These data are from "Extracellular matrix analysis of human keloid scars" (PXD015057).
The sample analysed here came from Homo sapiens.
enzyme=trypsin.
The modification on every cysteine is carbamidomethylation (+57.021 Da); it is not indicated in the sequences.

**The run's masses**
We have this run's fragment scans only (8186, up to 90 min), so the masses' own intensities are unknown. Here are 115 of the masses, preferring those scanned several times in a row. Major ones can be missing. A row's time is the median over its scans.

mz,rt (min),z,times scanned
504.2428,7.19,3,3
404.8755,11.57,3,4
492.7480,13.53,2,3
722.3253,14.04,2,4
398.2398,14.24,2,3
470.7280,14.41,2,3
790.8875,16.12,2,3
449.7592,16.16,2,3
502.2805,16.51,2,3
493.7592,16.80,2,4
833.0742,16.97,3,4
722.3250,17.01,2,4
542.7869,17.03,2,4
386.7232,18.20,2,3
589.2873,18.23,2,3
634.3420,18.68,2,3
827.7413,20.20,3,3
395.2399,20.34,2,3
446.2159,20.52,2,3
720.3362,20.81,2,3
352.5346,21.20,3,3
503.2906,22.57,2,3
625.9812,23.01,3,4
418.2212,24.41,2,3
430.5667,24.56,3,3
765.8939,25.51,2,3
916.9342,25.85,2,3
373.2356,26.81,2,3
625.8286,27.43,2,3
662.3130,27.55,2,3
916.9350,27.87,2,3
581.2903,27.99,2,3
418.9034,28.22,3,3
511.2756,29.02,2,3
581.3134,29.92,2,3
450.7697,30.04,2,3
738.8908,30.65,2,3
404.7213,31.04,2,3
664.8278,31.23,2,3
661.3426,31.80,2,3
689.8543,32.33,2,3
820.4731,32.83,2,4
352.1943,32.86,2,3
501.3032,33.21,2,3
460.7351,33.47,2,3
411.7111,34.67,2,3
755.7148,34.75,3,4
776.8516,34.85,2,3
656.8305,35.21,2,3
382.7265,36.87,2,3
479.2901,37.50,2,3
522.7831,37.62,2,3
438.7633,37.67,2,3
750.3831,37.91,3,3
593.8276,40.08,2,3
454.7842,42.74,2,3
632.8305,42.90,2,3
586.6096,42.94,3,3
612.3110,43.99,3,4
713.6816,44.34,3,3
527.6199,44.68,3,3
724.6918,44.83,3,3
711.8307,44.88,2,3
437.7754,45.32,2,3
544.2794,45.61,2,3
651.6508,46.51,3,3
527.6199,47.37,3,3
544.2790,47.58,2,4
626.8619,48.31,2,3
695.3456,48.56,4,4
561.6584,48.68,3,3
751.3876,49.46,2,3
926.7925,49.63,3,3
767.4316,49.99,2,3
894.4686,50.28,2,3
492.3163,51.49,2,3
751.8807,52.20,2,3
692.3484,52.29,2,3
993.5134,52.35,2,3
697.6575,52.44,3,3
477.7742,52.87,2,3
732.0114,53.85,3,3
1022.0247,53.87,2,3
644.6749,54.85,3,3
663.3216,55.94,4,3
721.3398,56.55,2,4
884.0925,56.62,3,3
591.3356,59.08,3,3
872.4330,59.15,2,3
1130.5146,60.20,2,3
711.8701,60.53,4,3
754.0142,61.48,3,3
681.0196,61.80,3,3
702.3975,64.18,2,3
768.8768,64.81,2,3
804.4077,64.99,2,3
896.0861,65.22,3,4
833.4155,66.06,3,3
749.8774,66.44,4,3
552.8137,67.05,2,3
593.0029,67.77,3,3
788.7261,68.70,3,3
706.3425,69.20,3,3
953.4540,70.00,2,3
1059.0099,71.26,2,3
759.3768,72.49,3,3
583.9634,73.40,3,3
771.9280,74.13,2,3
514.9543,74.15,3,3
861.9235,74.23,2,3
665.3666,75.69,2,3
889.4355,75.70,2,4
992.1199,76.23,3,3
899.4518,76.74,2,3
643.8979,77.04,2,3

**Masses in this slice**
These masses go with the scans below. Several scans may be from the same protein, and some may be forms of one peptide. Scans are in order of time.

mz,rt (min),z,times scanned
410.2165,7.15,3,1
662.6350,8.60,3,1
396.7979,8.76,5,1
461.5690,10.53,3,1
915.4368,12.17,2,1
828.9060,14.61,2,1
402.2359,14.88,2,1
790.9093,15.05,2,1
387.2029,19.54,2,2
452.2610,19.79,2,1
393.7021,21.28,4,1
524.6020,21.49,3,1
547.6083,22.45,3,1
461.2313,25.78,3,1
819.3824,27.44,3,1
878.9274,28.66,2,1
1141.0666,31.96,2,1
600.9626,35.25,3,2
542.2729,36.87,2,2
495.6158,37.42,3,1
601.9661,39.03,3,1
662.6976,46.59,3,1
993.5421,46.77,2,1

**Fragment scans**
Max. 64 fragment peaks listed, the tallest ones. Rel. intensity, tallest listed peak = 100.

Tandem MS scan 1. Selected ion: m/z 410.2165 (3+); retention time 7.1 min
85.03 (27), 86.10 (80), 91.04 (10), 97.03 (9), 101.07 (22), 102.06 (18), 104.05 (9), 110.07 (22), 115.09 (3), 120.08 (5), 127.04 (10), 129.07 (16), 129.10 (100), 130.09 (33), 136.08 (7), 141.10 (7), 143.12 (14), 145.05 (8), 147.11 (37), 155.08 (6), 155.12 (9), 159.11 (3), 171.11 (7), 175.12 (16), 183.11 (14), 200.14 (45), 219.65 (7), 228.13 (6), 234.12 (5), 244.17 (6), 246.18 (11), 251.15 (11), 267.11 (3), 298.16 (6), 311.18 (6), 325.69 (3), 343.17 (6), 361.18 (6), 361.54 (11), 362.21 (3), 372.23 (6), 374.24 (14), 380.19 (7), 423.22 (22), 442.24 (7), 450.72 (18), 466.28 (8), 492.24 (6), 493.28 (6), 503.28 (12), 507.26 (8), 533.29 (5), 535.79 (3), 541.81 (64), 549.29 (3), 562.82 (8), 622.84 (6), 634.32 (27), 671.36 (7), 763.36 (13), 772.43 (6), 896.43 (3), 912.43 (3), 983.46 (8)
Candidates: {"SKLHEMEGAVK": 0.99}
Protein: Myosin-11 (MYH11, P35749)
What each peak is: 129.10 (y1-H2O), 86.10 (imm L/I), 147.11 (y1), 130.09 (y1-NH3), 634.32 (y6), 110.07 (imm H), 450.72 (y8^2), 102.06 (imm E), 374.24 (y4), 763.36 (y7), 503.28 (y5), 246.18 (y2), 104.05 (imm M), 507.26 (y9^2), 466.28 (b4), 983.46 (b9), 380.19 (internal LHE), 492.24 (b9^2), 228.13 (internal GAV), 298.16 (b5^2), 159.11 (y3^2), 912.43 (b8)

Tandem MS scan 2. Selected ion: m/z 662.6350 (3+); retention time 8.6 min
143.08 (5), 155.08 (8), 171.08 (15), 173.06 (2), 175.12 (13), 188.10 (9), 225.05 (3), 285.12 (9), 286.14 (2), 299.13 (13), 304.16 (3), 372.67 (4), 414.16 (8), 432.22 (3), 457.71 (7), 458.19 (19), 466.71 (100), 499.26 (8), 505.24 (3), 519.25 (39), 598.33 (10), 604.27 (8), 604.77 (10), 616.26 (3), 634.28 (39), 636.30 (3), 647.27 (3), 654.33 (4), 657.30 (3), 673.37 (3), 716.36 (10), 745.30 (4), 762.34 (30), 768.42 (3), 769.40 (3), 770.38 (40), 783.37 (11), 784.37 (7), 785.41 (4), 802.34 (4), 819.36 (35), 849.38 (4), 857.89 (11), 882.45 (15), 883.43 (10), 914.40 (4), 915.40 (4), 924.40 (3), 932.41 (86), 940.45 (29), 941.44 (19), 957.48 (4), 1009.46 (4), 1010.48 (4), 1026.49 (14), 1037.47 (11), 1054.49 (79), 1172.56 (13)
Candidates: {"GDVGIRGDP[Oxidation]GNP[Oxidation]GQDSQER": 0.90}
Protein: Collagen alpha-3(VI) chain (COL6A3, P12111)
What each peak is: 466.71 (y8^2), 932.41 (y8), 1054.49 (b11), 770.38 (b8), 634.28 (y5), 519.25 (y4), 819.36 (y7), 762.34 (y6), 940.45 (b10), 458.19 (y8-NH3^2), 171.08 (internal P[Oxidation]G), 1026.49 (a11), 299.13 (internal P[Oxidation]GQ), 175.12 (y1), 1037.47 (b11-NH3), 857.89 (y16^2), 598.33 (b6), 604.77 (b13-NH3^2 isotope), 883.43 (b9), 285.12 (internal P[Oxidation]GN), 604.27 (b13-NH3^2), 414.16 (internal P[Oxidation]GQD), 457.71 (y8-H2O^2), 143.08 (internal P[Oxidation]G-CO), 915.40 (y8-H2O isotope), 372.67 (y6-H2O^2), 914.40 (y8-H2O), 745.30 (y6-NH3), 849.38 (y16-NH3^2), 304.16 (y2), 432.22 (y3), 616.26 (y5-H2O), 173.06 (b2)

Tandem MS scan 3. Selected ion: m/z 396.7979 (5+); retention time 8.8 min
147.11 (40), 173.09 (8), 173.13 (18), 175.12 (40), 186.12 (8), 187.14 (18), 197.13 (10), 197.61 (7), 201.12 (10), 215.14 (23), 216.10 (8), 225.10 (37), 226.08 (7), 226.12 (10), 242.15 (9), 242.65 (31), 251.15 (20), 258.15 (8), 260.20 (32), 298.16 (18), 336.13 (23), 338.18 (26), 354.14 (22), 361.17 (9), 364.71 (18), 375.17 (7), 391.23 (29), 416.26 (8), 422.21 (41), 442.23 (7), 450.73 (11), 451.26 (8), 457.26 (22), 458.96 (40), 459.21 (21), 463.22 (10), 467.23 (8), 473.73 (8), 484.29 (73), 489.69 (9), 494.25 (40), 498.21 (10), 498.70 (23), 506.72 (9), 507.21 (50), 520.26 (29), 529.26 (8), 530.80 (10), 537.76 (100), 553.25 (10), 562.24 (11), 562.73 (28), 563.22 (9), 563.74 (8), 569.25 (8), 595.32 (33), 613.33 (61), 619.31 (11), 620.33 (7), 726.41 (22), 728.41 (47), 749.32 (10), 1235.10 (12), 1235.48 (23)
Candidates: {"LQDKQEHCSQLESHLK": 0.90}
Protein: Early endosome antigen 1 (EEA1, Q15075)
What each peak is: 484.29 (y4), 613.33 (b5), 147.11 (y1), 595.32 (b5-H2O), 260.20 (y2), 242.65 (y4^2), 338.18 (internal SHL), 336.13 (internal ESH-H2O), 354.14 (internal ESH), 726.41 (y6), 298.16 (b5-H2O^2), 242.15 (b2), 467.23 (internal LESH)

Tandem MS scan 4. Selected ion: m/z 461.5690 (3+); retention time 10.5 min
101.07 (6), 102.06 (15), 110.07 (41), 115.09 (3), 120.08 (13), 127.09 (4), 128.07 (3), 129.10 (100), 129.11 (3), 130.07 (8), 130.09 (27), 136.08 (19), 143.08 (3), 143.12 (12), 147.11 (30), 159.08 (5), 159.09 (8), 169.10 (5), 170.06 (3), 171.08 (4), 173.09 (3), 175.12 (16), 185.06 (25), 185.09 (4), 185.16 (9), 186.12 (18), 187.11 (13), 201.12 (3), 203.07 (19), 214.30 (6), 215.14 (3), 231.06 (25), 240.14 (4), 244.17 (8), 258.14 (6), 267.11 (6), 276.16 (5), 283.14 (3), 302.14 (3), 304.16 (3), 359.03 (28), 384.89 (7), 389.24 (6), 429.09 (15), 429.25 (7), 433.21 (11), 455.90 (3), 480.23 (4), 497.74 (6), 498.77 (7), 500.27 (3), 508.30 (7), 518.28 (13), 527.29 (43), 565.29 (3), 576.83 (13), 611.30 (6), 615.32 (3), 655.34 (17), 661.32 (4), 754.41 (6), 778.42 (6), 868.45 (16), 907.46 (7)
Candidates: {"DDVGKNVHELEK": 0.99}
Protein: Myosin-11 (MYH11, P35749) (or a close relative)
What each peak is: 129.10 (y1-H2O), 527.29 (y9^2), 110.07 (imm H), 147.11 (y1), 130.09 (y1-NH3), 231.06 (b2), 203.07 (a2), 186.12 (internal GK), 655.34 (y5), 868.45 (y7), 102.06 (imm E), 518.28 (y4), 576.83 (y10^2), 433.21 (b8^2), 384.89 (y10^3), 498.77 (y8^2), 497.74 (b9^2), 258.14 (y2-H2O), 267.11 (internal HE), 754.41 (y6), 389.24 (y3), 276.16 (y2), 302.14 (a3), 500.27 (y4-H2O), 455.90 (precursor-NH3^3)

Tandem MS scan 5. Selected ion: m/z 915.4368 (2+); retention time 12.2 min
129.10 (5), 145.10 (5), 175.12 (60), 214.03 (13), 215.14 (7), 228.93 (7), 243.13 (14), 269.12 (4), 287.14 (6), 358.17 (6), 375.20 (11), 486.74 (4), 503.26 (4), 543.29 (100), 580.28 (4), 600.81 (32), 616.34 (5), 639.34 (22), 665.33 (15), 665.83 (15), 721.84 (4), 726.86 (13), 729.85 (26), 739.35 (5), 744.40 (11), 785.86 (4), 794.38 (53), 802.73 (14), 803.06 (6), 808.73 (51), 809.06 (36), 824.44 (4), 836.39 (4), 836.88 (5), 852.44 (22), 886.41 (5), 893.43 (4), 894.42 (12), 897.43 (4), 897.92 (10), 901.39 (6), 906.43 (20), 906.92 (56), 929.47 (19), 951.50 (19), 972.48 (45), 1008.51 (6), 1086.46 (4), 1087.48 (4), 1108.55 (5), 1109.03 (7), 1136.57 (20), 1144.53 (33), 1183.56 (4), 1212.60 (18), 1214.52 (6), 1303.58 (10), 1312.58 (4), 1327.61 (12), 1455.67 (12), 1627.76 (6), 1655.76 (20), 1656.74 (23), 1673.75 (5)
Candidates: {"LEEEEDRGQQLQAER": 0.99}
Protein: Myosin-11 (MYH11, P35749)
What each peak is: 543.29 (y9^2), 175.12 (y1), 906.92 (precursor-NH3^2), 794.38 (y13^2), 600.81 (y10^2), 729.85 (y12^2), 1655.76 (b14), 906.43 (precursor-H2O^2), 929.47 (y8), 665.83 (y11^2 isotope), 665.33 (y11^2), 243.13 (b2), 1327.61 (b11), 1455.67 (b12), 375.20 (y3), 744.40 (y6), 215.14 (a2), 901.39 (b7), 1627.76 (a14), 1214.52 (b10), 358.17 (y3-NH3), 287.14 (y2-NH3), 616.34 (y5), 785.86 (y13-NH3^2), 503.26 (y4), 1183.56 (y10-NH3), 1086.46 (b9)

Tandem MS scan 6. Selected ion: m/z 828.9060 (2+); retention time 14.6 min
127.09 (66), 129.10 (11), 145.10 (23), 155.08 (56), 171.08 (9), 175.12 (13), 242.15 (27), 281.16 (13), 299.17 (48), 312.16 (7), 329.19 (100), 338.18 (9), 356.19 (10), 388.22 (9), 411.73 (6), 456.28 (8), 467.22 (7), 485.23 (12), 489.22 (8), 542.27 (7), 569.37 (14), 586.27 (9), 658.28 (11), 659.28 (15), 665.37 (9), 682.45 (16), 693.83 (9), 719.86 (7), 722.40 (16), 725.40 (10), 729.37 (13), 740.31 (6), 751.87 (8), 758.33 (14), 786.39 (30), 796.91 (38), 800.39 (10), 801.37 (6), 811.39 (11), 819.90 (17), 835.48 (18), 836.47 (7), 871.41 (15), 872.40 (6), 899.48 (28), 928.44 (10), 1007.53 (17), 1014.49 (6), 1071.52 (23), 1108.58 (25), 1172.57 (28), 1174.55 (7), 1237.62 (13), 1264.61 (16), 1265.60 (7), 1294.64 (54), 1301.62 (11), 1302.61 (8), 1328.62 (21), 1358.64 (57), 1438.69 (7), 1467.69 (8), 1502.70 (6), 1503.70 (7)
Candidates: {"GP[Oxidation]KGETGDLGPM[Oxidation]GVPGR": 0.40, "GP[Oxidation]KGETGDLGP[Oxidation]MGVPGR": 0.30, "other": 0.30}
Protein: Collagen alpha-3(VI) chain (COL6A3, P12111), if the peptide is right
What each peak is for the first candidate: 329.19 (y3), 127.09 (internal GP-CO), 1358.64 (y14), 155.08 (internal GP), 1294.64 (y14-CH4SO), 299.17 (b3), 796.91 (precursor-CH4SO^2), 786.39 (y8), 1172.57 (y12), 899.48 (y9), 242.15 (internal P[Oxidation]K), 1108.58 (y12-CH4SO), 1071.52 (y11), 1328.62 (b14), 835.48 (y9-CH4SO), 819.90 (precursor-H2O^2), 1007.53 (y11-CH4SO), 1264.61 (b14-CH4SO), 871.41 (b9), 758.33 (b8), 175.12 (y1), 281.16 (b3-H2O), 1237.62 (y13-CH4SO), 729.37 (y7), 485.23 (b5), 1301.62 (y13), 800.39 (y16^2), 356.19 (b4), 928.44 (b10), 586.27 (b6), 171.08 (b2), 338.18 (b4-H2O), 665.37 (y7-CH4SO), 467.22 (b5-H2O), 312.16 (y3-NH3), 740.31 (b8-H2O), 1014.49 (y10)

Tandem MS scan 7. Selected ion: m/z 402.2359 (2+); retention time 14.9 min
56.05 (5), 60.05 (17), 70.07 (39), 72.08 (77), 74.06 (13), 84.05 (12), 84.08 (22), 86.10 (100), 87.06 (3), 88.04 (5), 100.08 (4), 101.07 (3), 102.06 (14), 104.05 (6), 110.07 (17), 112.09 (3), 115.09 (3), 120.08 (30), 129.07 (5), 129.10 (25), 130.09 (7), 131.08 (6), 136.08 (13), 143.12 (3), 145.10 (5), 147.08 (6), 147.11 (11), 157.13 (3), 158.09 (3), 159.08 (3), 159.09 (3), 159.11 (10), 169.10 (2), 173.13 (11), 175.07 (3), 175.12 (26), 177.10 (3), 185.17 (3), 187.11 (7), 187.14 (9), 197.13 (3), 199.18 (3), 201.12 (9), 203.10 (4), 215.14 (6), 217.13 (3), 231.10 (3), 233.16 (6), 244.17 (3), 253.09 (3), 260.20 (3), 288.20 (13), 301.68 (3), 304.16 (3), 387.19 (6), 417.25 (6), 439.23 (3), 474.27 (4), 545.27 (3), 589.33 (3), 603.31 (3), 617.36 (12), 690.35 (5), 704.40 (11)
Candidates: {"VSSLIER": 0.99}
Protein: Protein disulfide-isomerase A5 (PDIA5, Q14554)
What each peak is: 86.10 (imm L/I), 72.08 (imm V), 175.12 (y1), 60.05 (imm S), 102.06 (imm E), 84.05 (imm E-H2O), 617.36 (y5), 704.40 (y6), 159.11 (a2), 187.11 (b2), 417.25 (y3), 304.16 (y2), 158.09 (y1-NH3), 112.09 (imm R-NH3), 169.10 (b2-H2O)

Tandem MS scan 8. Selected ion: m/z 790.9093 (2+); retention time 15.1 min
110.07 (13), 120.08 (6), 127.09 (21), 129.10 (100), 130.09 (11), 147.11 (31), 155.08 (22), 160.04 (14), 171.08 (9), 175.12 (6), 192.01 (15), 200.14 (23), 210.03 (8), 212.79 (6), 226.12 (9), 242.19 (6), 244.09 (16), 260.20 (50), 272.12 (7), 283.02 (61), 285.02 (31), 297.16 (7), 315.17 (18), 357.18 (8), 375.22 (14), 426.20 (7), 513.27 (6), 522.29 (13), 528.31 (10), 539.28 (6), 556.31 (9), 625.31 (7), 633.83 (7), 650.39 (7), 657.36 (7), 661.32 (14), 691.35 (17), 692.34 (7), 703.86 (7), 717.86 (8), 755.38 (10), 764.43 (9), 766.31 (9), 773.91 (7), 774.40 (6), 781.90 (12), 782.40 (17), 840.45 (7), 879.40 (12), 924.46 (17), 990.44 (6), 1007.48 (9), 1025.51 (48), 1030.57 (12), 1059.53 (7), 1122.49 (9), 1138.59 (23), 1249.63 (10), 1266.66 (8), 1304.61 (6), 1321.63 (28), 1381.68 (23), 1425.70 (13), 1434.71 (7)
Candidates: {"AKDQLTCNKFDLK": 0.99}
Protein: Complement C3 (C3, P01024)
What each peak is: 129.10 (y1-H2O), 260.20 (y2), 1025.51 (y8), 147.11 (y1), 1321.63 (b11), 200.14 (b2), 1138.59 (y9), 1381.68 (y11), 315.17 (b3), 924.46 (y7), 782.40 (precursor-NH3^2), 691.35 (y11^2), 244.09 (internal DQ), 661.32 (b11^2), 375.22 (y3), 522.29 (y4), 781.90 (precursor-H2O^2), 130.09 (y1-NH3), 755.38 (y12^2), 1249.63 (y10-NH3), 528.31 (a5), 556.31 (b5), 764.43 (y6), 1266.66 (y10), 357.18 (internal DQL), 717.86 (b12^2), 1434.71 (b12), 625.31 (y10-NH3^2), 297.16 (b3-H2O), 1059.53 (b9), 426.20 (b4-NH3), 650.39 (y5), 633.83 (y10^2), 657.36 (b6), 539.28 (b5-NH3), 1304.61 (b11-NH3), 242.19 (y2-H2O), 120.08 (imm F)

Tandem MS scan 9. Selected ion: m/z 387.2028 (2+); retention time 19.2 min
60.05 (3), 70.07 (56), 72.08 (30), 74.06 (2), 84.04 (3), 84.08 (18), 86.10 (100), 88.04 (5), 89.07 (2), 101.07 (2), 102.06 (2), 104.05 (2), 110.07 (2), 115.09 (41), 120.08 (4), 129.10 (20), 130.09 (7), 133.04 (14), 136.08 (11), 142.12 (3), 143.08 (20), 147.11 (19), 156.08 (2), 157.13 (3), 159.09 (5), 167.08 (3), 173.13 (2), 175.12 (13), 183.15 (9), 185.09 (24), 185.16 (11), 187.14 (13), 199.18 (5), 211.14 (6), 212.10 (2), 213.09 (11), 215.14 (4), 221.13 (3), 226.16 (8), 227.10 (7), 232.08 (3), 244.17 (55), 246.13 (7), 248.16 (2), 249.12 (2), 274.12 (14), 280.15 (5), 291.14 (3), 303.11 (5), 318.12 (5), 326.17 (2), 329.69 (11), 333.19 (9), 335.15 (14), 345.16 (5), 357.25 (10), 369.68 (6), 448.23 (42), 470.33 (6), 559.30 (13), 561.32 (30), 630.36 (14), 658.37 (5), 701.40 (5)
Candidates: {"CLAGQPK": 0.70, "other": 0.30}
Protein: Neurofibromin (NF1, P21359), if the peptide is right
What each peak is: 86.10 (imm L/I), 70.07 (imm P), 244.17 (y2), 129.10 (y1-H2O), 147.11 (y1), 84.08 (imm K-NH3), 133.04 (a1), 274.12 (b2), 226.16 (y2-H2O), 130.09 (y1-NH3), 246.13 (a2), 345.16 (b3), 84.04 (imm Q-NH3), 101.07 (imm Q)
Looks chimeric with: AACLLPK, charge 2, m/z 386.72; its peaks: 143.08 (b2), 303.11 (b3), 357.25 (y3), 470.33 (y4), 630.36 (y5), 701.40 (y6)

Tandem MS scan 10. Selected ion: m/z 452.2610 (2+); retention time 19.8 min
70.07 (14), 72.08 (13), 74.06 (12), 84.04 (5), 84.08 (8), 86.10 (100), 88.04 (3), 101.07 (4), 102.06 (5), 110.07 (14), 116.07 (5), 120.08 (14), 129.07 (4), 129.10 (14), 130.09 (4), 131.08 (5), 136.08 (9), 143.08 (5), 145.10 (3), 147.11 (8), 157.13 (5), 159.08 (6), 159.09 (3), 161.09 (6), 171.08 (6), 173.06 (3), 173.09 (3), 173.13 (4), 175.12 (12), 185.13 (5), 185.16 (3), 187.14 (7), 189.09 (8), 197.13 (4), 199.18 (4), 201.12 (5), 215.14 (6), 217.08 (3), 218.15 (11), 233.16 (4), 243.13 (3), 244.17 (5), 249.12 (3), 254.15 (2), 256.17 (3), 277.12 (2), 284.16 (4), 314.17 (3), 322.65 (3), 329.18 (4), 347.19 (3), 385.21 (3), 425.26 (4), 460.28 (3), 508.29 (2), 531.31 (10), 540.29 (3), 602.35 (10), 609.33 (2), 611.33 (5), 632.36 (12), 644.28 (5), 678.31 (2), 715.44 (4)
Candidates: {"STIAALEAK": 0.99}
Protein: Myosin-11 (MYH11, P35749)
What each peak is: 86.10 (imm L/I), 129.10 (y1-H2O), 74.06 (imm T), 218.15 (y2), 602.35 (y6), 531.31 (y5), 147.11 (y1), 189.09 (b2), 84.08 (imm K-NH3), 187.14 (internal TI-CO), 161.09 (a2), 215.14 (internal TI), 171.08 (b2-H2O), 84.04 (imm E-H2O), 143.08 (internal AA), 185.13 (internal IA), 157.13 (internal IA-CO), 201.12 (y2-NH3), 102.06 (imm E), 715.44 (y7), 329.18 (y3-H2O), 197.13 (internal TI-H2O), 284.16 (b3-H2O), 130.09 (y1-NH3), 460.28 (y4), 256.17 (internal IAA), 314.17 (internal ALE), 347.19 (y3), 243.13 (internal LE), 385.21 (internal AALE)

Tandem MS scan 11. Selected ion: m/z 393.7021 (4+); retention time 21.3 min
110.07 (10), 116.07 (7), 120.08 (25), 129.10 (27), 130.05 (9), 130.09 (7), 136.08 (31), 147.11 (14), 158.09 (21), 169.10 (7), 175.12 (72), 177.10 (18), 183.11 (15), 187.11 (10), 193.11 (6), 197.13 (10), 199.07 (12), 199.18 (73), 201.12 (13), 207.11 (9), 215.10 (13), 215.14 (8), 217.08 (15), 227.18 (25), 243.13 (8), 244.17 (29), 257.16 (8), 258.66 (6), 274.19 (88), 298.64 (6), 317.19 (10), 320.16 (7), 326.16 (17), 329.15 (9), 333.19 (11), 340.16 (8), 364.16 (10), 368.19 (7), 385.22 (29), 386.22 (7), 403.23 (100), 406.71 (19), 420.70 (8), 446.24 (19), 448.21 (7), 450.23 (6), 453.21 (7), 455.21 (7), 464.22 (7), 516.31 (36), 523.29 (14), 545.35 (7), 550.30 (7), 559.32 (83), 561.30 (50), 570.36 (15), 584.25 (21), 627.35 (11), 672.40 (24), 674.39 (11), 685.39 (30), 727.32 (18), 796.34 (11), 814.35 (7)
Candidates: {"NKHESMISELEVR": 0.99}
Protein: Myosin-11 (MYH11, P35749)
What each peak is: 403.23 (y3), 274.19 (y2), 175.12 (y1), 516.31 (y4), 385.22 (y3-H2O), 158.09 (y1-NH3), 727.32 (b6), 627.35 (y5-H2O), 110.07 (imm H), 364.16 (b6^2), 420.70 (b7^2), 257.16 (y2-NH3), 455.21 (b8-H2O^2), 464.22 (b8^2), 298.64 (b5^2), 193.11 (y3-H2O^2), 258.66 (y4^2)

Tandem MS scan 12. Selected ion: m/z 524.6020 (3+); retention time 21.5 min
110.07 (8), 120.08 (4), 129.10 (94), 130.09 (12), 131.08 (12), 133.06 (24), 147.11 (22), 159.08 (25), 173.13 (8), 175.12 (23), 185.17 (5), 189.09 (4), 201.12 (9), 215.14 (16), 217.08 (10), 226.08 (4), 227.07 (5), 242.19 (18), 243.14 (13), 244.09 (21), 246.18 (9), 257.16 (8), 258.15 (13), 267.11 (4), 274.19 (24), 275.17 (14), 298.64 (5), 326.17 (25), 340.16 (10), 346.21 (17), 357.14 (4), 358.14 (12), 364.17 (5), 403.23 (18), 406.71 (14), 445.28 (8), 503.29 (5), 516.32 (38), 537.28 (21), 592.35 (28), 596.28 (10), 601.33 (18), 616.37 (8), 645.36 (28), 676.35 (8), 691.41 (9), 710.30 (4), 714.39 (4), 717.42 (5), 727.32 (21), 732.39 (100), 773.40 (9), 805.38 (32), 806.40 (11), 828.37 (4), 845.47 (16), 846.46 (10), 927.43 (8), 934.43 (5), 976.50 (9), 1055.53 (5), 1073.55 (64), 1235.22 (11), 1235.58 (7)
The same neutral mass as scan 11, at another charge and at about the same time. The peaks in common include scan 11's b5^2, b6, b6^2, y1, y2, y3 and y4.
Candidates: {"NKHESMISELEVR": 0.98}
Protein: Myosin-11 (MYH11, P35749)
What each peak is: 732.39 (y6), 516.32 (y4), 645.36 (y5), 274.19 (y2), 175.12 (y1), 727.32 (b6), 403.23 (y3), 845.47 (y7), 596.28 (b5), 976.50 (y8), 110.07 (imm H), 257.16 (y2-NH3), 927.43 (b8), 298.64 (b5^2), 364.17 (b6^2), 714.39 (y6-H2O)

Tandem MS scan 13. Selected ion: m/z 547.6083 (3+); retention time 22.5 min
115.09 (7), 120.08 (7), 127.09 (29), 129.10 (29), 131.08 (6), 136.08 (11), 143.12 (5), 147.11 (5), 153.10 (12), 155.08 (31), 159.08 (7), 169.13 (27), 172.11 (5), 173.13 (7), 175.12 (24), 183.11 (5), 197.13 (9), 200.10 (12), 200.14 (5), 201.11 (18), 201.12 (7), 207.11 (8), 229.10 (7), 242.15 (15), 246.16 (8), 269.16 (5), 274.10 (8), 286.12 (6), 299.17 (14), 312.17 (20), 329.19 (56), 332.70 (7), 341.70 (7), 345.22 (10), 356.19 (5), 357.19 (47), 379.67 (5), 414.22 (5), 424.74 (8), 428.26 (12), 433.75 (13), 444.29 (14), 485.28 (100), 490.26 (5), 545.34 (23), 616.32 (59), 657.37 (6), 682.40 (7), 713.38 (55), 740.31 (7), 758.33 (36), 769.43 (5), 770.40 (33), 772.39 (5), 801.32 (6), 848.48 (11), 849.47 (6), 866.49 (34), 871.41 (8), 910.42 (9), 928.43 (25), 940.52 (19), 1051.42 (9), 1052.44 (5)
Candidates: {"GP[Oxidation]KGETGDLGPMGVPGR": 0.98}
Protein: Collagen alpha-3(VI) chain (COL6A3, P12111)
What each peak is: 485.28 (y5), 616.32 (y6), 329.19 (y3), 713.38 (y7), 357.19 (y7^2), 758.33 (b8), 770.40 (y8), 155.08 (internal GP), 127.09 (internal GP-CO), 169.13 (internal VP-CO), 928.43 (b10), 175.12 (y1), 312.17 (y3-NH3), 201.11 (internal PM-CO), 242.15 (internal P[Oxidation]K), 299.17 (b3), 428.26 (y4), 197.13 (internal VP), 910.42 (b10-H2O), 274.10 (internal TGD), 871.41 (b9), 159.08 (internal TG), 229.10 (internal PM), 131.08 (internal TG-CO), 286.12 (internal GPM), 356.19 (b4), 379.67 (b8^2)

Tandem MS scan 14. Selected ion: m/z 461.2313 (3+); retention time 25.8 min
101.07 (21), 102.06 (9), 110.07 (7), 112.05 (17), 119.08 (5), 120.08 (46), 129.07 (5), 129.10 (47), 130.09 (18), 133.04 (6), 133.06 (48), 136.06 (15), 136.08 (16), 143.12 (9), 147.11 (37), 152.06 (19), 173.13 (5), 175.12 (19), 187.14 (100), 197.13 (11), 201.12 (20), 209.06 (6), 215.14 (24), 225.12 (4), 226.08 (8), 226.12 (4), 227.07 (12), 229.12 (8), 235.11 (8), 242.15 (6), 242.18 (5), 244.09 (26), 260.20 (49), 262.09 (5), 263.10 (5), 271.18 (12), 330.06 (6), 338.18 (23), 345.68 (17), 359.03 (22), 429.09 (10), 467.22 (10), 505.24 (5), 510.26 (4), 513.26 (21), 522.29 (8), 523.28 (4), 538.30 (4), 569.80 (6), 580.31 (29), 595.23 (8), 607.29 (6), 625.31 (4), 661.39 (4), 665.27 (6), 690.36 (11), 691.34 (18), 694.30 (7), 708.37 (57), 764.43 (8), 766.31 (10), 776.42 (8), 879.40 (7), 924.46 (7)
Compared with scan 8, the neutral mass is about 199.13 Da lighter. Shared peaks include that scan's y1, y2, y4, y6 and y7.
Candidates: {"DQLTCNKFDLK": 0.99}
Protein: Complement C3 (C3, P01024)
What each peak is: 260.20 (y2), 129.10 (y1-H2O), 120.08 (imm F), 147.11 (y1), 244.09 (b2), 513.26 (y8^2), 101.07 (imm Q), 130.09 (y1-NH3), 691.34 (precursor^2), 227.07 (b2-NH3), 522.29 (y4), 764.43 (y6), 226.08 (b2-H2O), 924.46 (y7), 133.04 (imm C(cam)), 569.80 (y9^2), 505.24 (internal NKFD), 242.18 (y2-H2O), 625.31 (y10-NH3^2)

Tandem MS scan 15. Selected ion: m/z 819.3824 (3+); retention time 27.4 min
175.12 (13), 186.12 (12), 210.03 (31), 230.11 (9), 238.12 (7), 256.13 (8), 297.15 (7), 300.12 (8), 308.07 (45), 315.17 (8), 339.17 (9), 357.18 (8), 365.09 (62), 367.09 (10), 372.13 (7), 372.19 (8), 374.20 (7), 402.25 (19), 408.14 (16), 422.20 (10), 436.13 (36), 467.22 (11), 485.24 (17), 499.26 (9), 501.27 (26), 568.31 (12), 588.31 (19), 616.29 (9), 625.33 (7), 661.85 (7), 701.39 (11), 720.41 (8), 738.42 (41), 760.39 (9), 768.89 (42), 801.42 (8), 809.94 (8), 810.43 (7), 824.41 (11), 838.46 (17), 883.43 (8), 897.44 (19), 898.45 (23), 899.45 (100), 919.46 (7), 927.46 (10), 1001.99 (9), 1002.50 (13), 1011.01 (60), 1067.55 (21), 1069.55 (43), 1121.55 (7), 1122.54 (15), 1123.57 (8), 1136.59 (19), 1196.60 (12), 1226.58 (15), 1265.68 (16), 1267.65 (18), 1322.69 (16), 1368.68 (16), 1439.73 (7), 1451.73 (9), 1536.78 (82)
Candidates: {"M[Oxidation]CGAPSATQPATAETQHIADQVR": 0.99}
Protein: Cystatin-B (CSTB, P04080)
What each peak is: 1536.78 (y14), 365.09 (b3), 1011.01 (y19^2), 308.07 (b2), 768.89 (y14^2), 436.13 (b4), 1067.55 (y9), 588.31 (y5), 402.25 (y3), 1267.65 (y11), 838.46 (y7), 485.24 (internal PSATQ), 408.14 (a4), 1368.68 (y12), 1002.50 (y19-NH3^2), 175.12 (y1), 1196.60 (y10), 824.41 (y15-NH3^2), 701.39 (y6), 230.11 (internal TQ), 499.26 (y4-H2O), 357.18 (internal PSAT), 256.13 (internal APS), 372.13 (b4-CH4SO), 1439.73 (y13), 238.12 (internal APS-H2O)

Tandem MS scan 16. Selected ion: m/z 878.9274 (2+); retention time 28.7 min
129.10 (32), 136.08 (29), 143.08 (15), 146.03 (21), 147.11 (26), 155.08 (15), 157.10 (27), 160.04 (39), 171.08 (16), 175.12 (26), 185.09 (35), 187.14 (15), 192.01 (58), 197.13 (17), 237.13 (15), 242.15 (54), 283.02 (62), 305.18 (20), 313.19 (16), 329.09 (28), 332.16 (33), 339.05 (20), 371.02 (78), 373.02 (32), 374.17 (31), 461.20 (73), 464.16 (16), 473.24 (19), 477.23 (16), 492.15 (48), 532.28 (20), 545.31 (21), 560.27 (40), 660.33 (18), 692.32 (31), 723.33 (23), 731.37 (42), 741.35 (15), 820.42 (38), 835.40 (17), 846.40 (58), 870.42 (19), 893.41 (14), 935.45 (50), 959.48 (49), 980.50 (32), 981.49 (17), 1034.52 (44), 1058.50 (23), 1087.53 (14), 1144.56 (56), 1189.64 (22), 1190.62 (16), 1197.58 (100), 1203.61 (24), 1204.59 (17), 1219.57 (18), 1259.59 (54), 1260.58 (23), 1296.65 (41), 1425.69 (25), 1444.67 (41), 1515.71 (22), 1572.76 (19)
Candidates: {"SPFEVYVDKSQGDASK": 0.99}
Protein: Filamin-A (FLNA, P21333)
What each peak is: 1197.58 (y11), 461.20 (b4), 935.45 (y9), 1034.52 (y10), 1296.65 (y12), 560.27 (b5), 820.42 (y8), 185.09 (b2), 332.16 (b3), 129.10 (y1-H2O), 692.32 (y7), 374.17 (internal PFE), 136.08 (imm Y), 157.10 (a2), 147.11 (y1), 1425.69 (y13), 723.33 (b6), 532.28 (a5), 305.18 (y3), 473.24 (internal PFEV), 870.42 (precursor-NH3^2), 1572.76 (y14), 660.33 (b12-H2O^2), 835.40 (y15^2), 477.23 (y5)

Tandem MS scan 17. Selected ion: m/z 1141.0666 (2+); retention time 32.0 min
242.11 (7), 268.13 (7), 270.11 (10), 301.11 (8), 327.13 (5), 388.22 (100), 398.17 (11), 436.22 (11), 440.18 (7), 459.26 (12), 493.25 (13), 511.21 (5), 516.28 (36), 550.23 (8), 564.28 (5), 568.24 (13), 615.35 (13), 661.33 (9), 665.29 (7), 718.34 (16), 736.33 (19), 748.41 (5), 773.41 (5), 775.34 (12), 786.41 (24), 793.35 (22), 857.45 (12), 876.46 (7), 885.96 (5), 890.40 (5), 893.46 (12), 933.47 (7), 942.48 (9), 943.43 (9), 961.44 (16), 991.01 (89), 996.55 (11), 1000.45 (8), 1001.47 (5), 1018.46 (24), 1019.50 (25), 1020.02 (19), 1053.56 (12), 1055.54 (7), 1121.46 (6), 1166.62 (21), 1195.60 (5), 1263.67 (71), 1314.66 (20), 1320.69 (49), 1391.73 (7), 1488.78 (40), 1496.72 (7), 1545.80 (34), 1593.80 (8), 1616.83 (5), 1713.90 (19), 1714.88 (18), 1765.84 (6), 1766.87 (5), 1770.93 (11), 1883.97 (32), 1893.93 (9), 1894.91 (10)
Candidates: {"ANKYDGSGQIAM[Oxidation]TTNLLSQPR": 0.60, "other": 0.40}
Protein: Low-density lipoprotein receptor-related protein 2 (LRP2, P98164), if the peptide is right
What each peak is: 1488.78 (y13), 1545.80 (y14), 793.35 (b8), 736.33 (b7), 775.34 (b8-H2O), 773.41 (y14^2)

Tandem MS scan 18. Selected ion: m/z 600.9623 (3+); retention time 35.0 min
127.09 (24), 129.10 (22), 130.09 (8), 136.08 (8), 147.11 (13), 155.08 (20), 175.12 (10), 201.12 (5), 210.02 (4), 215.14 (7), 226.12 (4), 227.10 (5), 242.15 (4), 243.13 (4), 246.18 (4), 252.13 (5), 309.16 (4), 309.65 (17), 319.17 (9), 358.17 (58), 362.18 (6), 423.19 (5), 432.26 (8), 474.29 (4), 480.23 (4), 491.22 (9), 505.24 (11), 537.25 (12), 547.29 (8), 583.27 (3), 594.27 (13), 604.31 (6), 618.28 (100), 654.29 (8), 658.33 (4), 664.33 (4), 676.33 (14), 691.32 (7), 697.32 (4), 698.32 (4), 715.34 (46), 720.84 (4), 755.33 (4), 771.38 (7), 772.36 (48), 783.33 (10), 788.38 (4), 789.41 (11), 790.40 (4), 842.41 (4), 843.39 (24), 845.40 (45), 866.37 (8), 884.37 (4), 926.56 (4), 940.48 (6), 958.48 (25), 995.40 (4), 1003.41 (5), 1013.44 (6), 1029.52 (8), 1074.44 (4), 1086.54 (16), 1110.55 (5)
Candidates: {"KEPFSQQAPPNTDWR": 0.45, "other": 0.55}
Protein: Protocadherin gamma-A1 (PCDHGA1, Q9Y5H4), if the peptide is right
What each peak is: 772.36 (y13^2), 715.34 (y12-NH3^2), 175.12 (y1), 691.32 (y5), 1110.55 (b10), 788.38 (y6), 720.84 (b13^2)
Looks chimeric with: GPPGPM[Oxidation]GPPGLAGPPGESGR, charge 3, m/z 600.96; its peaks: 155.08 (b2), 252.13 (b3), 309.16 (b4), 319.17 (y3), 505.24 (y5), 940.48 (y10)

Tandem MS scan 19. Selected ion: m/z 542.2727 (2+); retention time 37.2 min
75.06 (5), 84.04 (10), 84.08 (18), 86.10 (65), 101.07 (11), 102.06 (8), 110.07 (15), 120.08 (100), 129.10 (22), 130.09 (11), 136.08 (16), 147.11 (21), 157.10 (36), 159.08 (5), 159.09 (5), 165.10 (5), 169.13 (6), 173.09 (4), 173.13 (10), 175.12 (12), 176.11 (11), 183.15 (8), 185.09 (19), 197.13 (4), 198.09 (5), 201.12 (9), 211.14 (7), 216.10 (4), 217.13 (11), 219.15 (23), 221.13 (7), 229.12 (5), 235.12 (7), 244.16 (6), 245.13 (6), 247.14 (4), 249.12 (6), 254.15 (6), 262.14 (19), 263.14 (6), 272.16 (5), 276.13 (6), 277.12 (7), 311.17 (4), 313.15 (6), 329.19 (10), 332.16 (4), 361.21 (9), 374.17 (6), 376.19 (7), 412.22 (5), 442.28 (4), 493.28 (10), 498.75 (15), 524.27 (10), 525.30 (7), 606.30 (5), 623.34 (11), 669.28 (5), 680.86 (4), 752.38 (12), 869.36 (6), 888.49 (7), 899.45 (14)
Relative to scan 16, the neutral mass is about 673.31 Da lighter. Shared peaks include scan 16's b2, b3 and y1. Moved by the same mass: scan 16's y9 to 262.14 (y2 here), y10 to 361.21 (y3 here), y11 to 524.27 (y4 here), y12 to 623.34 (y5 here), y13 to 752.38 (y6 here).
Candidates: {"SPFEVYVDK": 0.99}
Protein: Filamin-A (FLNA, P21333)
What each peak is: 120.08 (imm F), 157.10 (a2), 129.10 (y1-H2O), 147.11 (y1), 262.14 (y2), 185.09 (b2), 84.08 (imm K-NH3), 136.08 (imm Y), 498.75 (y8^2), 899.45 (y7), 752.38 (y6), 217.13 (internal PF-CO), 130.09 (y1-NH3), 623.34 (y5), 84.04 (imm E-H2O), 524.27 (y4), 361.21 (y3), 201.12 (internal EV-CO), 102.06 (imm E), 277.12 (internal FE), 376.19 (internal FEV), 249.12 (internal FE-CO), 374.17 (internal PFE), 245.13 (internal PF), 263.14 (internal VY), 229.12 (internal EV), 332.16 (b3)

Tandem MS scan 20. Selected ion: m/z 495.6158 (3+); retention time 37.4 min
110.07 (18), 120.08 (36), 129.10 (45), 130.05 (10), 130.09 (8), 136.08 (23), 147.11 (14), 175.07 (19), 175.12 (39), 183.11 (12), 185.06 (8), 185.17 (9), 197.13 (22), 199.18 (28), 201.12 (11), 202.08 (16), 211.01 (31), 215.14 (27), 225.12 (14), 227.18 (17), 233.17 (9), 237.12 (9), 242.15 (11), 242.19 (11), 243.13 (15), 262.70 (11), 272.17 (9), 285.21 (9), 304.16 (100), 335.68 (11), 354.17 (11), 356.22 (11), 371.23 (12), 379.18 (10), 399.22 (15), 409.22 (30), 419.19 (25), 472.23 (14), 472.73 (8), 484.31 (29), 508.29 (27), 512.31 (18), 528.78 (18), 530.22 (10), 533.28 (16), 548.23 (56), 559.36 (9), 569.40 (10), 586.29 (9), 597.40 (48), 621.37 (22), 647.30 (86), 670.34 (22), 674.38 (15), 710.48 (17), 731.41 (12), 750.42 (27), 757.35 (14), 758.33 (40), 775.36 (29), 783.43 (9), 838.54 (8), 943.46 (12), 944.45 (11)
Candidates: {"LKEILLQVEDER": 0.99}
Protein: Myosin-11 (MYH11, P35749)
What each peak is: 304.16 (y2), 647.30 (y5), 548.23 (y4), 597.40 (b5), 758.33 (y6-NH3), 175.12 (y1), 775.36 (y6), 484.31 (b4), 199.18 (internal IL-CO), 215.14 (internal EI-CO), 419.19 (y3), 227.18 (internal IL), 710.48 (b6), 243.13 (internal EI), 757.35 (y6-H2O), 225.12 (internal EI-H2O), 371.23 (b3), 242.19 (b2), 356.22 (internal EIL), 242.15 (internal LQ), 569.40 (a5), 379.18 (y6-H2O^2), 530.22 (y4-H2O), 838.54 (b7)

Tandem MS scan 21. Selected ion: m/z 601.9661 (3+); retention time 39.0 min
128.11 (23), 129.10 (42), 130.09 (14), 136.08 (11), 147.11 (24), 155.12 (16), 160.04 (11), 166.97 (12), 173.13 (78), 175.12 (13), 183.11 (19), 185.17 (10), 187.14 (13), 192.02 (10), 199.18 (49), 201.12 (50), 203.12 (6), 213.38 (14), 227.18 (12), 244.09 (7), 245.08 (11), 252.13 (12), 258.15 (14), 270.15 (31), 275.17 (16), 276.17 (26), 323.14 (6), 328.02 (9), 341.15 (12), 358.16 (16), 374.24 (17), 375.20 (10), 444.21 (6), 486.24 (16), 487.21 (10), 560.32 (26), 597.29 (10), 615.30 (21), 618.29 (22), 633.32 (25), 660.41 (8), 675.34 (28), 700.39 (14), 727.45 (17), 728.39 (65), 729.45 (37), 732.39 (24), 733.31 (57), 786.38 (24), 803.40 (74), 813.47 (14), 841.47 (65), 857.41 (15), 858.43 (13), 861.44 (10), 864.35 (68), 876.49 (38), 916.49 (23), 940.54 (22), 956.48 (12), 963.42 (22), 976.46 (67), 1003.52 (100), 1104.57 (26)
Candidates: {"KLEDEILVMDDQNNK": 0.99}
Protein: Myosin-11 (MYH11, P35749)
What each peak is: 864.35 (y7), 728.39 (b6), 841.47 (b7), 733.31 (y6), 129.10 (y1-H2O), 147.11 (y1), 963.42 (y8), 940.54 (b8), 618.29 (y5), 615.30 (b5), 358.16 (internal LED), 700.39 (a6), 813.47 (a7), 130.09 (y1-NH3), 252.13 (y4^2), 487.21 (internal LEDE), 597.29 (b5-H2O), 375.20 (y3)
Looks chimeric with: VTSIQDWVQK, charge 2, m/z 602.32; its peaks: 201.12 (b2), 275.17 (y2), 374.24 (y3), 560.32 (y4), 803.40 (y6), 916.49 (y7), 1003.52 (y8), 1104.57 (y9)

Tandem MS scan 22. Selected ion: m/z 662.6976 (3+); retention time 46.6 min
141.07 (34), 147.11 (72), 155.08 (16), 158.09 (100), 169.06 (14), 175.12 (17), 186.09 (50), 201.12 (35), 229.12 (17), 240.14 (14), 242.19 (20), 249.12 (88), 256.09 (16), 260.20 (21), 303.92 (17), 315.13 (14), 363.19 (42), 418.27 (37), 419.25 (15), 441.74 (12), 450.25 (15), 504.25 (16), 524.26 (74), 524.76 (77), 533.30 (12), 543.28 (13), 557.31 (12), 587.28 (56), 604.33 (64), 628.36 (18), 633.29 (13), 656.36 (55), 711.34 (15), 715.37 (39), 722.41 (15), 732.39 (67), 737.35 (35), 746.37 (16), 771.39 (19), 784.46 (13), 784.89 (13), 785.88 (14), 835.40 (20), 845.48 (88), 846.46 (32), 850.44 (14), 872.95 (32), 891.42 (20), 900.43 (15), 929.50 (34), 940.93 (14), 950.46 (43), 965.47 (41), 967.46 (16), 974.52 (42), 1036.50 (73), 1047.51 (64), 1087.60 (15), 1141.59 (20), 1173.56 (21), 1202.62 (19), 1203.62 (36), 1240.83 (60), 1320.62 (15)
Candidates: {"KLEGDLKDLELQADSAIK": 0.99}
Protein: Myosin-11 (MYH11, P35749)
What each peak is: 845.48 (y8), 147.11 (y1), 732.39 (y7), 604.33 (y6), 656.36 (b6), 974.52 (y9), 715.37 (y7-NH3), 418.27 (y4), 201.12 (y4-NH3^2), 929.50 (y17^2), 872.95 (y16^2), 260.20 (y2), 242.19 (b2), 1202.62 (y11), 450.25 (b8^2), 1087.60 (y10), 722.41 (y13^2), 315.13 (internal QAD), 543.28 (b5), 784.46 (b7), 533.30 (y5), 441.74 (b8-NH3^2)

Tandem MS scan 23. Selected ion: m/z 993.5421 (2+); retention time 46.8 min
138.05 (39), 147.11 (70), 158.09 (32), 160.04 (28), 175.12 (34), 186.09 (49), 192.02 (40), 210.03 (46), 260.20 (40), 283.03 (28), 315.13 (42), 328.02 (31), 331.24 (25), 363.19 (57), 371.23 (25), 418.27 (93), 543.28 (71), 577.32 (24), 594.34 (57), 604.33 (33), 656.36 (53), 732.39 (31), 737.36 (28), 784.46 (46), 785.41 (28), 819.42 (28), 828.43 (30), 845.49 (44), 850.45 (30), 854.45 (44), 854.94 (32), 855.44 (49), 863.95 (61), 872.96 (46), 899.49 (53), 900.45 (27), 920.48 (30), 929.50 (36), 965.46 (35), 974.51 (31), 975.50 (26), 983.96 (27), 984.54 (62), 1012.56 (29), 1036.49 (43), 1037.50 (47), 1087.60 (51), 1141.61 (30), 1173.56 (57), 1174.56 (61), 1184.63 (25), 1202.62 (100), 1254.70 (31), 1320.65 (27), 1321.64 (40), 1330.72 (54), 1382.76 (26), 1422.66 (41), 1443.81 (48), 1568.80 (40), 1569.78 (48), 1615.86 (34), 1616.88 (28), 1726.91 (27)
Same neutral mass as scan 22, at another charge and at about the same time. Shared peaks include that scan's y6, y7, y8, y9, y10, y11, y16^2 and y17^2.
Candidates: {"KLEGDLKDLELQADSAIK": 0.99}
Protein: Myosin-11 (MYH11, P35749)
What each peak is: 1202.62 (y11), 418.27 (y4), 543.28 (b5), 147.11 (y1), 984.54 (precursor-H2O^2), 863.95 (b16^2), 1330.72 (y12), 899.49 (b8), 656.36 (b6), 1087.60 (y10), 855.44 (b16-NH3^2), 1443.81 (y13), 784.46 (b7), 872.96 (y16^2), 845.49 (y8), 315.13 (internal QAD), 260.20 (y2), 1568.80 (b14), 929.50 (y17^2), 1615.86 (y15), 604.33 (y6), 854.94 (b16-H2O^2), 974.51 (y9), 732.39 (y7), 1254.70 (b11), 1141.61 (b10), 920.48 (b17^2), 828.43 (b15^2), 1012.56 (b9), 819.42 (b15-H2O^2), 1726.91 (b16), 1382.76 (b12), 371.23 (b3), 1184.63 (y11-H2O), 331.24 (y3)

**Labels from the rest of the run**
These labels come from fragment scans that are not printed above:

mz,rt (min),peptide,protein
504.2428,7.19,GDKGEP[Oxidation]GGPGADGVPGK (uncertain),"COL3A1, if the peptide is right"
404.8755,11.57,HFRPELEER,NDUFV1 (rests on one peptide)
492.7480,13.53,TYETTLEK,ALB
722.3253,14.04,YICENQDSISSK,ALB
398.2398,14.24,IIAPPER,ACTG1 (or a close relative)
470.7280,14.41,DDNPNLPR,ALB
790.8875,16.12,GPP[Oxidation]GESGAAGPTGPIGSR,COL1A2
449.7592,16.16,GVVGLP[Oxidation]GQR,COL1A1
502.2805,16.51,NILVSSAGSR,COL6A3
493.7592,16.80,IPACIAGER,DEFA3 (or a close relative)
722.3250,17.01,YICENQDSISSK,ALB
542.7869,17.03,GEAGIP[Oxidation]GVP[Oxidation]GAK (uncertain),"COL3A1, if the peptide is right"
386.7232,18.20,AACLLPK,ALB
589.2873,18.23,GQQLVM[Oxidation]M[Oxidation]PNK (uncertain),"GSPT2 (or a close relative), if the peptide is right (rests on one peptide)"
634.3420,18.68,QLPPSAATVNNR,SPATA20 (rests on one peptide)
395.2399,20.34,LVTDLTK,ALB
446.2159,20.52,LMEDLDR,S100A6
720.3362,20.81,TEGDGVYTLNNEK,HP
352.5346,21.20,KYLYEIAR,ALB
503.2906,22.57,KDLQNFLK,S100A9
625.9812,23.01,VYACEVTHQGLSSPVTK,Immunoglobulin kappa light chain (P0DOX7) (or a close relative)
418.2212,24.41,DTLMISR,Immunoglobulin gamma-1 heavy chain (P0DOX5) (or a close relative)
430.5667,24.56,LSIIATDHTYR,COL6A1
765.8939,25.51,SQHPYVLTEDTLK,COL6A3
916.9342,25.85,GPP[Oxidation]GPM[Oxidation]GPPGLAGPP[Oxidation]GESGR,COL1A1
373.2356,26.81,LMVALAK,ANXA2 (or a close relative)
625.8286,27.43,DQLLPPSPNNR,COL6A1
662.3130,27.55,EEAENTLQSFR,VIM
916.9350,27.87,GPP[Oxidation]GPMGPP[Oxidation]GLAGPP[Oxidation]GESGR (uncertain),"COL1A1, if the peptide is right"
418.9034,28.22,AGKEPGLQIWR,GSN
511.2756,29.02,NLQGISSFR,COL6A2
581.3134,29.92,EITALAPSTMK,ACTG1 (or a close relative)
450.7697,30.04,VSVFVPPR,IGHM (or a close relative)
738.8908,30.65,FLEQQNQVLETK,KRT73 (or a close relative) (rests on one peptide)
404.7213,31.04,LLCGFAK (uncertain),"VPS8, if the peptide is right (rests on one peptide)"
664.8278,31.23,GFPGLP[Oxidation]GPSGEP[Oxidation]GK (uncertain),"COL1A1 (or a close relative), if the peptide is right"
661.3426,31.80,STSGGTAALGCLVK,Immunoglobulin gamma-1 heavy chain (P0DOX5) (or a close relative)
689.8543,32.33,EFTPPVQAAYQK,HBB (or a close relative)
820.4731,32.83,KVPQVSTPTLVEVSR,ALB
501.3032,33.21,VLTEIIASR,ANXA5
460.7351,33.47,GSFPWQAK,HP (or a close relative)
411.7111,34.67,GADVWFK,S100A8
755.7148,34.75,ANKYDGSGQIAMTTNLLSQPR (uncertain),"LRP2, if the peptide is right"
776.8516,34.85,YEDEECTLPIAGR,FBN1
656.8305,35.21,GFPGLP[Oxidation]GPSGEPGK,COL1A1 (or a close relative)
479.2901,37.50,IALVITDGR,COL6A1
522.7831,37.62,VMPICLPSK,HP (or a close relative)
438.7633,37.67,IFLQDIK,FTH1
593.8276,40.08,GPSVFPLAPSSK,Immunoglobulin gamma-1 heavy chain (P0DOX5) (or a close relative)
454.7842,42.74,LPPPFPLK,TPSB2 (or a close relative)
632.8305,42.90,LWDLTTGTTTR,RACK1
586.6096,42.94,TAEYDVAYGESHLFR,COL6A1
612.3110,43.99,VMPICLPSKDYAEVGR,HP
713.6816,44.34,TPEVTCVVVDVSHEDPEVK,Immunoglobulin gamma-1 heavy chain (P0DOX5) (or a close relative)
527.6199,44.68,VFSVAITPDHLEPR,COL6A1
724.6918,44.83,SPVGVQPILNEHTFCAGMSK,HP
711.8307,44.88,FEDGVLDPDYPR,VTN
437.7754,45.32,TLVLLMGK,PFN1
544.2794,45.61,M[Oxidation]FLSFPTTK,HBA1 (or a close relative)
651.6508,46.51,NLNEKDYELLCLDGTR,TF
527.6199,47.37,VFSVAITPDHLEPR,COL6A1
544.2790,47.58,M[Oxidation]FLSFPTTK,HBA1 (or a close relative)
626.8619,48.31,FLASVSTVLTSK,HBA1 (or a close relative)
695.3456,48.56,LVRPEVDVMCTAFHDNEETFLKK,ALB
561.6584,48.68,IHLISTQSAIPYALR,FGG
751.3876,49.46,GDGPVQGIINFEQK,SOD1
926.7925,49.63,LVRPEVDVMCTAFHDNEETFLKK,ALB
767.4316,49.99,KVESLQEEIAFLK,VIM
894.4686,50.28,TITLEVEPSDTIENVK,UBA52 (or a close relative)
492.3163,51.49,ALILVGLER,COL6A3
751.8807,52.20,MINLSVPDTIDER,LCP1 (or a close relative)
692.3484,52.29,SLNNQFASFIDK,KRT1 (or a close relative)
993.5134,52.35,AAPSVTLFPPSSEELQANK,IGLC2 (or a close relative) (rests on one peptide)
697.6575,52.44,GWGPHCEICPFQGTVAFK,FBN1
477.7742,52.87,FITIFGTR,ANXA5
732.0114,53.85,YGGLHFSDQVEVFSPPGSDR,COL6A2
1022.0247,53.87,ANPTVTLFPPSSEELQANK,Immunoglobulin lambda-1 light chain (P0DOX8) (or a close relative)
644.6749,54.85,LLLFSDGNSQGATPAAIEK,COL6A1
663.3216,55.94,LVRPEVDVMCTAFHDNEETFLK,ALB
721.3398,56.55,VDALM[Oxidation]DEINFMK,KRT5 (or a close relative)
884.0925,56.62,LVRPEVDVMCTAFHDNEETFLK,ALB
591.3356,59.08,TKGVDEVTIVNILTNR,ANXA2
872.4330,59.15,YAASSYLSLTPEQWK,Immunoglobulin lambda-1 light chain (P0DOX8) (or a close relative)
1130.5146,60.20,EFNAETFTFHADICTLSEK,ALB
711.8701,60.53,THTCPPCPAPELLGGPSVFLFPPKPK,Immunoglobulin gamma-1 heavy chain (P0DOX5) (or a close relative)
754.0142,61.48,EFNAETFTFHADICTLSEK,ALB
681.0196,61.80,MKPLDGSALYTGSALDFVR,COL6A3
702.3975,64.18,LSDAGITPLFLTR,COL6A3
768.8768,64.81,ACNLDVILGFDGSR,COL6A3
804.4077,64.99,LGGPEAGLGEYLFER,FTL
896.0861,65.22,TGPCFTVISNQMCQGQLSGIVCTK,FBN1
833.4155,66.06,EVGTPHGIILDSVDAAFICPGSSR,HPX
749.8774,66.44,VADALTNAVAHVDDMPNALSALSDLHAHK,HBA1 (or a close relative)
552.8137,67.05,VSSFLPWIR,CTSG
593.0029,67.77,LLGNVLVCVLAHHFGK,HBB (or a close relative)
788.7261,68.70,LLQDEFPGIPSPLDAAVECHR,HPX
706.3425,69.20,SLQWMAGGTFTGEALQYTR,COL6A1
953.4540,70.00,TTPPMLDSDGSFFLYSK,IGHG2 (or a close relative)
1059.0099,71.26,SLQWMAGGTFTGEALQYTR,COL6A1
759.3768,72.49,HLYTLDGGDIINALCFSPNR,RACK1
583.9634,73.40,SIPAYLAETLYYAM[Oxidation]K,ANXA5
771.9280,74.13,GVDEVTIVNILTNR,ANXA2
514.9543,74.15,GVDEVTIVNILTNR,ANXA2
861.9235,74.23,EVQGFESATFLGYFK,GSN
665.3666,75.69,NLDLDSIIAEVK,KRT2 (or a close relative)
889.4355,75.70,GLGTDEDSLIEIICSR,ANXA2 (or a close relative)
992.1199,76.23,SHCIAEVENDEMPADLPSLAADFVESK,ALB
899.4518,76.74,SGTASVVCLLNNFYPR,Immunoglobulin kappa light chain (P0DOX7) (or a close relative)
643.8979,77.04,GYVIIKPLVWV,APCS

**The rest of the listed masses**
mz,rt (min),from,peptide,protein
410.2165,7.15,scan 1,SKLHEMEGAVK,MYH11
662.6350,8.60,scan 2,GDVGIRGDP[Oxidation]GNP[Oxidation]GQDSQER,COL6A3
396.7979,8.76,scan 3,LQDKQEHCSQLESHLK,EEA1
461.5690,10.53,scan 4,DDVGKNVHELEK,MYH11 (or a close relative)
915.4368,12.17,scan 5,LEEEEDRGQQLQAER,MYH11
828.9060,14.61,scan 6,GP[Oxidation]KGETGDLGPM[Oxidation]GVPGR (only a guess),"COL6A3, if the peptide is right"
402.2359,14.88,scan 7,VSSLIER,PDIA5
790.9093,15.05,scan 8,AKDQLTCNKFDLK,C3
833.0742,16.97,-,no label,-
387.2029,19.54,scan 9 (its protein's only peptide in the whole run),CLAGQPK (uncertain),"NF1, if the peptide is right (rests on one peptide)"
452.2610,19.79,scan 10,STIAALEAK,MYH11
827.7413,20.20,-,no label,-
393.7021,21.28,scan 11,NKHESMISELEVR,MYH11
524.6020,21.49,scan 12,NKHESMISELEVR,MYH11
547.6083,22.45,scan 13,GP[Oxidation]KGETGDLGPMGVPGR,COL6A3
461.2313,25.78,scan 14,DQLTCNKFDLK,C3
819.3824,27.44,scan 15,M[Oxidation]CGAPSATQPATAETQHIADQVR,CSTB
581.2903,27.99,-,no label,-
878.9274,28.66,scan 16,SPFEVYVDKSQGDASK,FLNA
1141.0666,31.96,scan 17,ANKYDGSGQIAM[Oxidation]TTNLLSQPR (uncertain),"LRP2, if the peptide is right"
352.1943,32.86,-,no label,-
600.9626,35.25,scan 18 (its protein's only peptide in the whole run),KEPFSQQAPPNTDWR (only a guess),"PCDHGA1, if the peptide is right (rests on one peptide)"
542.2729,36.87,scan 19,SPFEVYVDK,FLNA
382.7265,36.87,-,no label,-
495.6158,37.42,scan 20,LKEILLQVEDER,MYH11
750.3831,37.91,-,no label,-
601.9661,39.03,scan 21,KLEDEILVMDDQNNK,MYH11
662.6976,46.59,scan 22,KLEGDLKDLELQADSAIK,MYH11
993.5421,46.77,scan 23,KLEGDLKDLELQADSAIK,MYH11

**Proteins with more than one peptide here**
- Scans 1, 4, 5, 10, 11, 12, 20, 21, 22 and 23: 8 peptides of Myosin-11 (MYH11, P35749). These scans cover residues 931-945, 982-996, 1030-1042, 1521-1532, 1621-1638, 1799-1809, 1814-1822 and 1851-1862 of its 1972 residues. 1 of the peptides could also come from a close relative.
- Scans 2 and 13: 2 peptides of Collagen alpha-3(VI) chain (COL6A3, P12111). These scans cover residues 2149-2184 of its 3177 residues. Scan 6 may belong here too.
- Scans 8 and 14: 2 peptides of Complement C3 (C3, P01024). These scans cover residues 1352-1364 of its 1663 residues.
- Scans 16 and 19: 2 peptides of Filamin-A (FLNA, P21333). These scans cover residues 368-383 of its 2647 residues.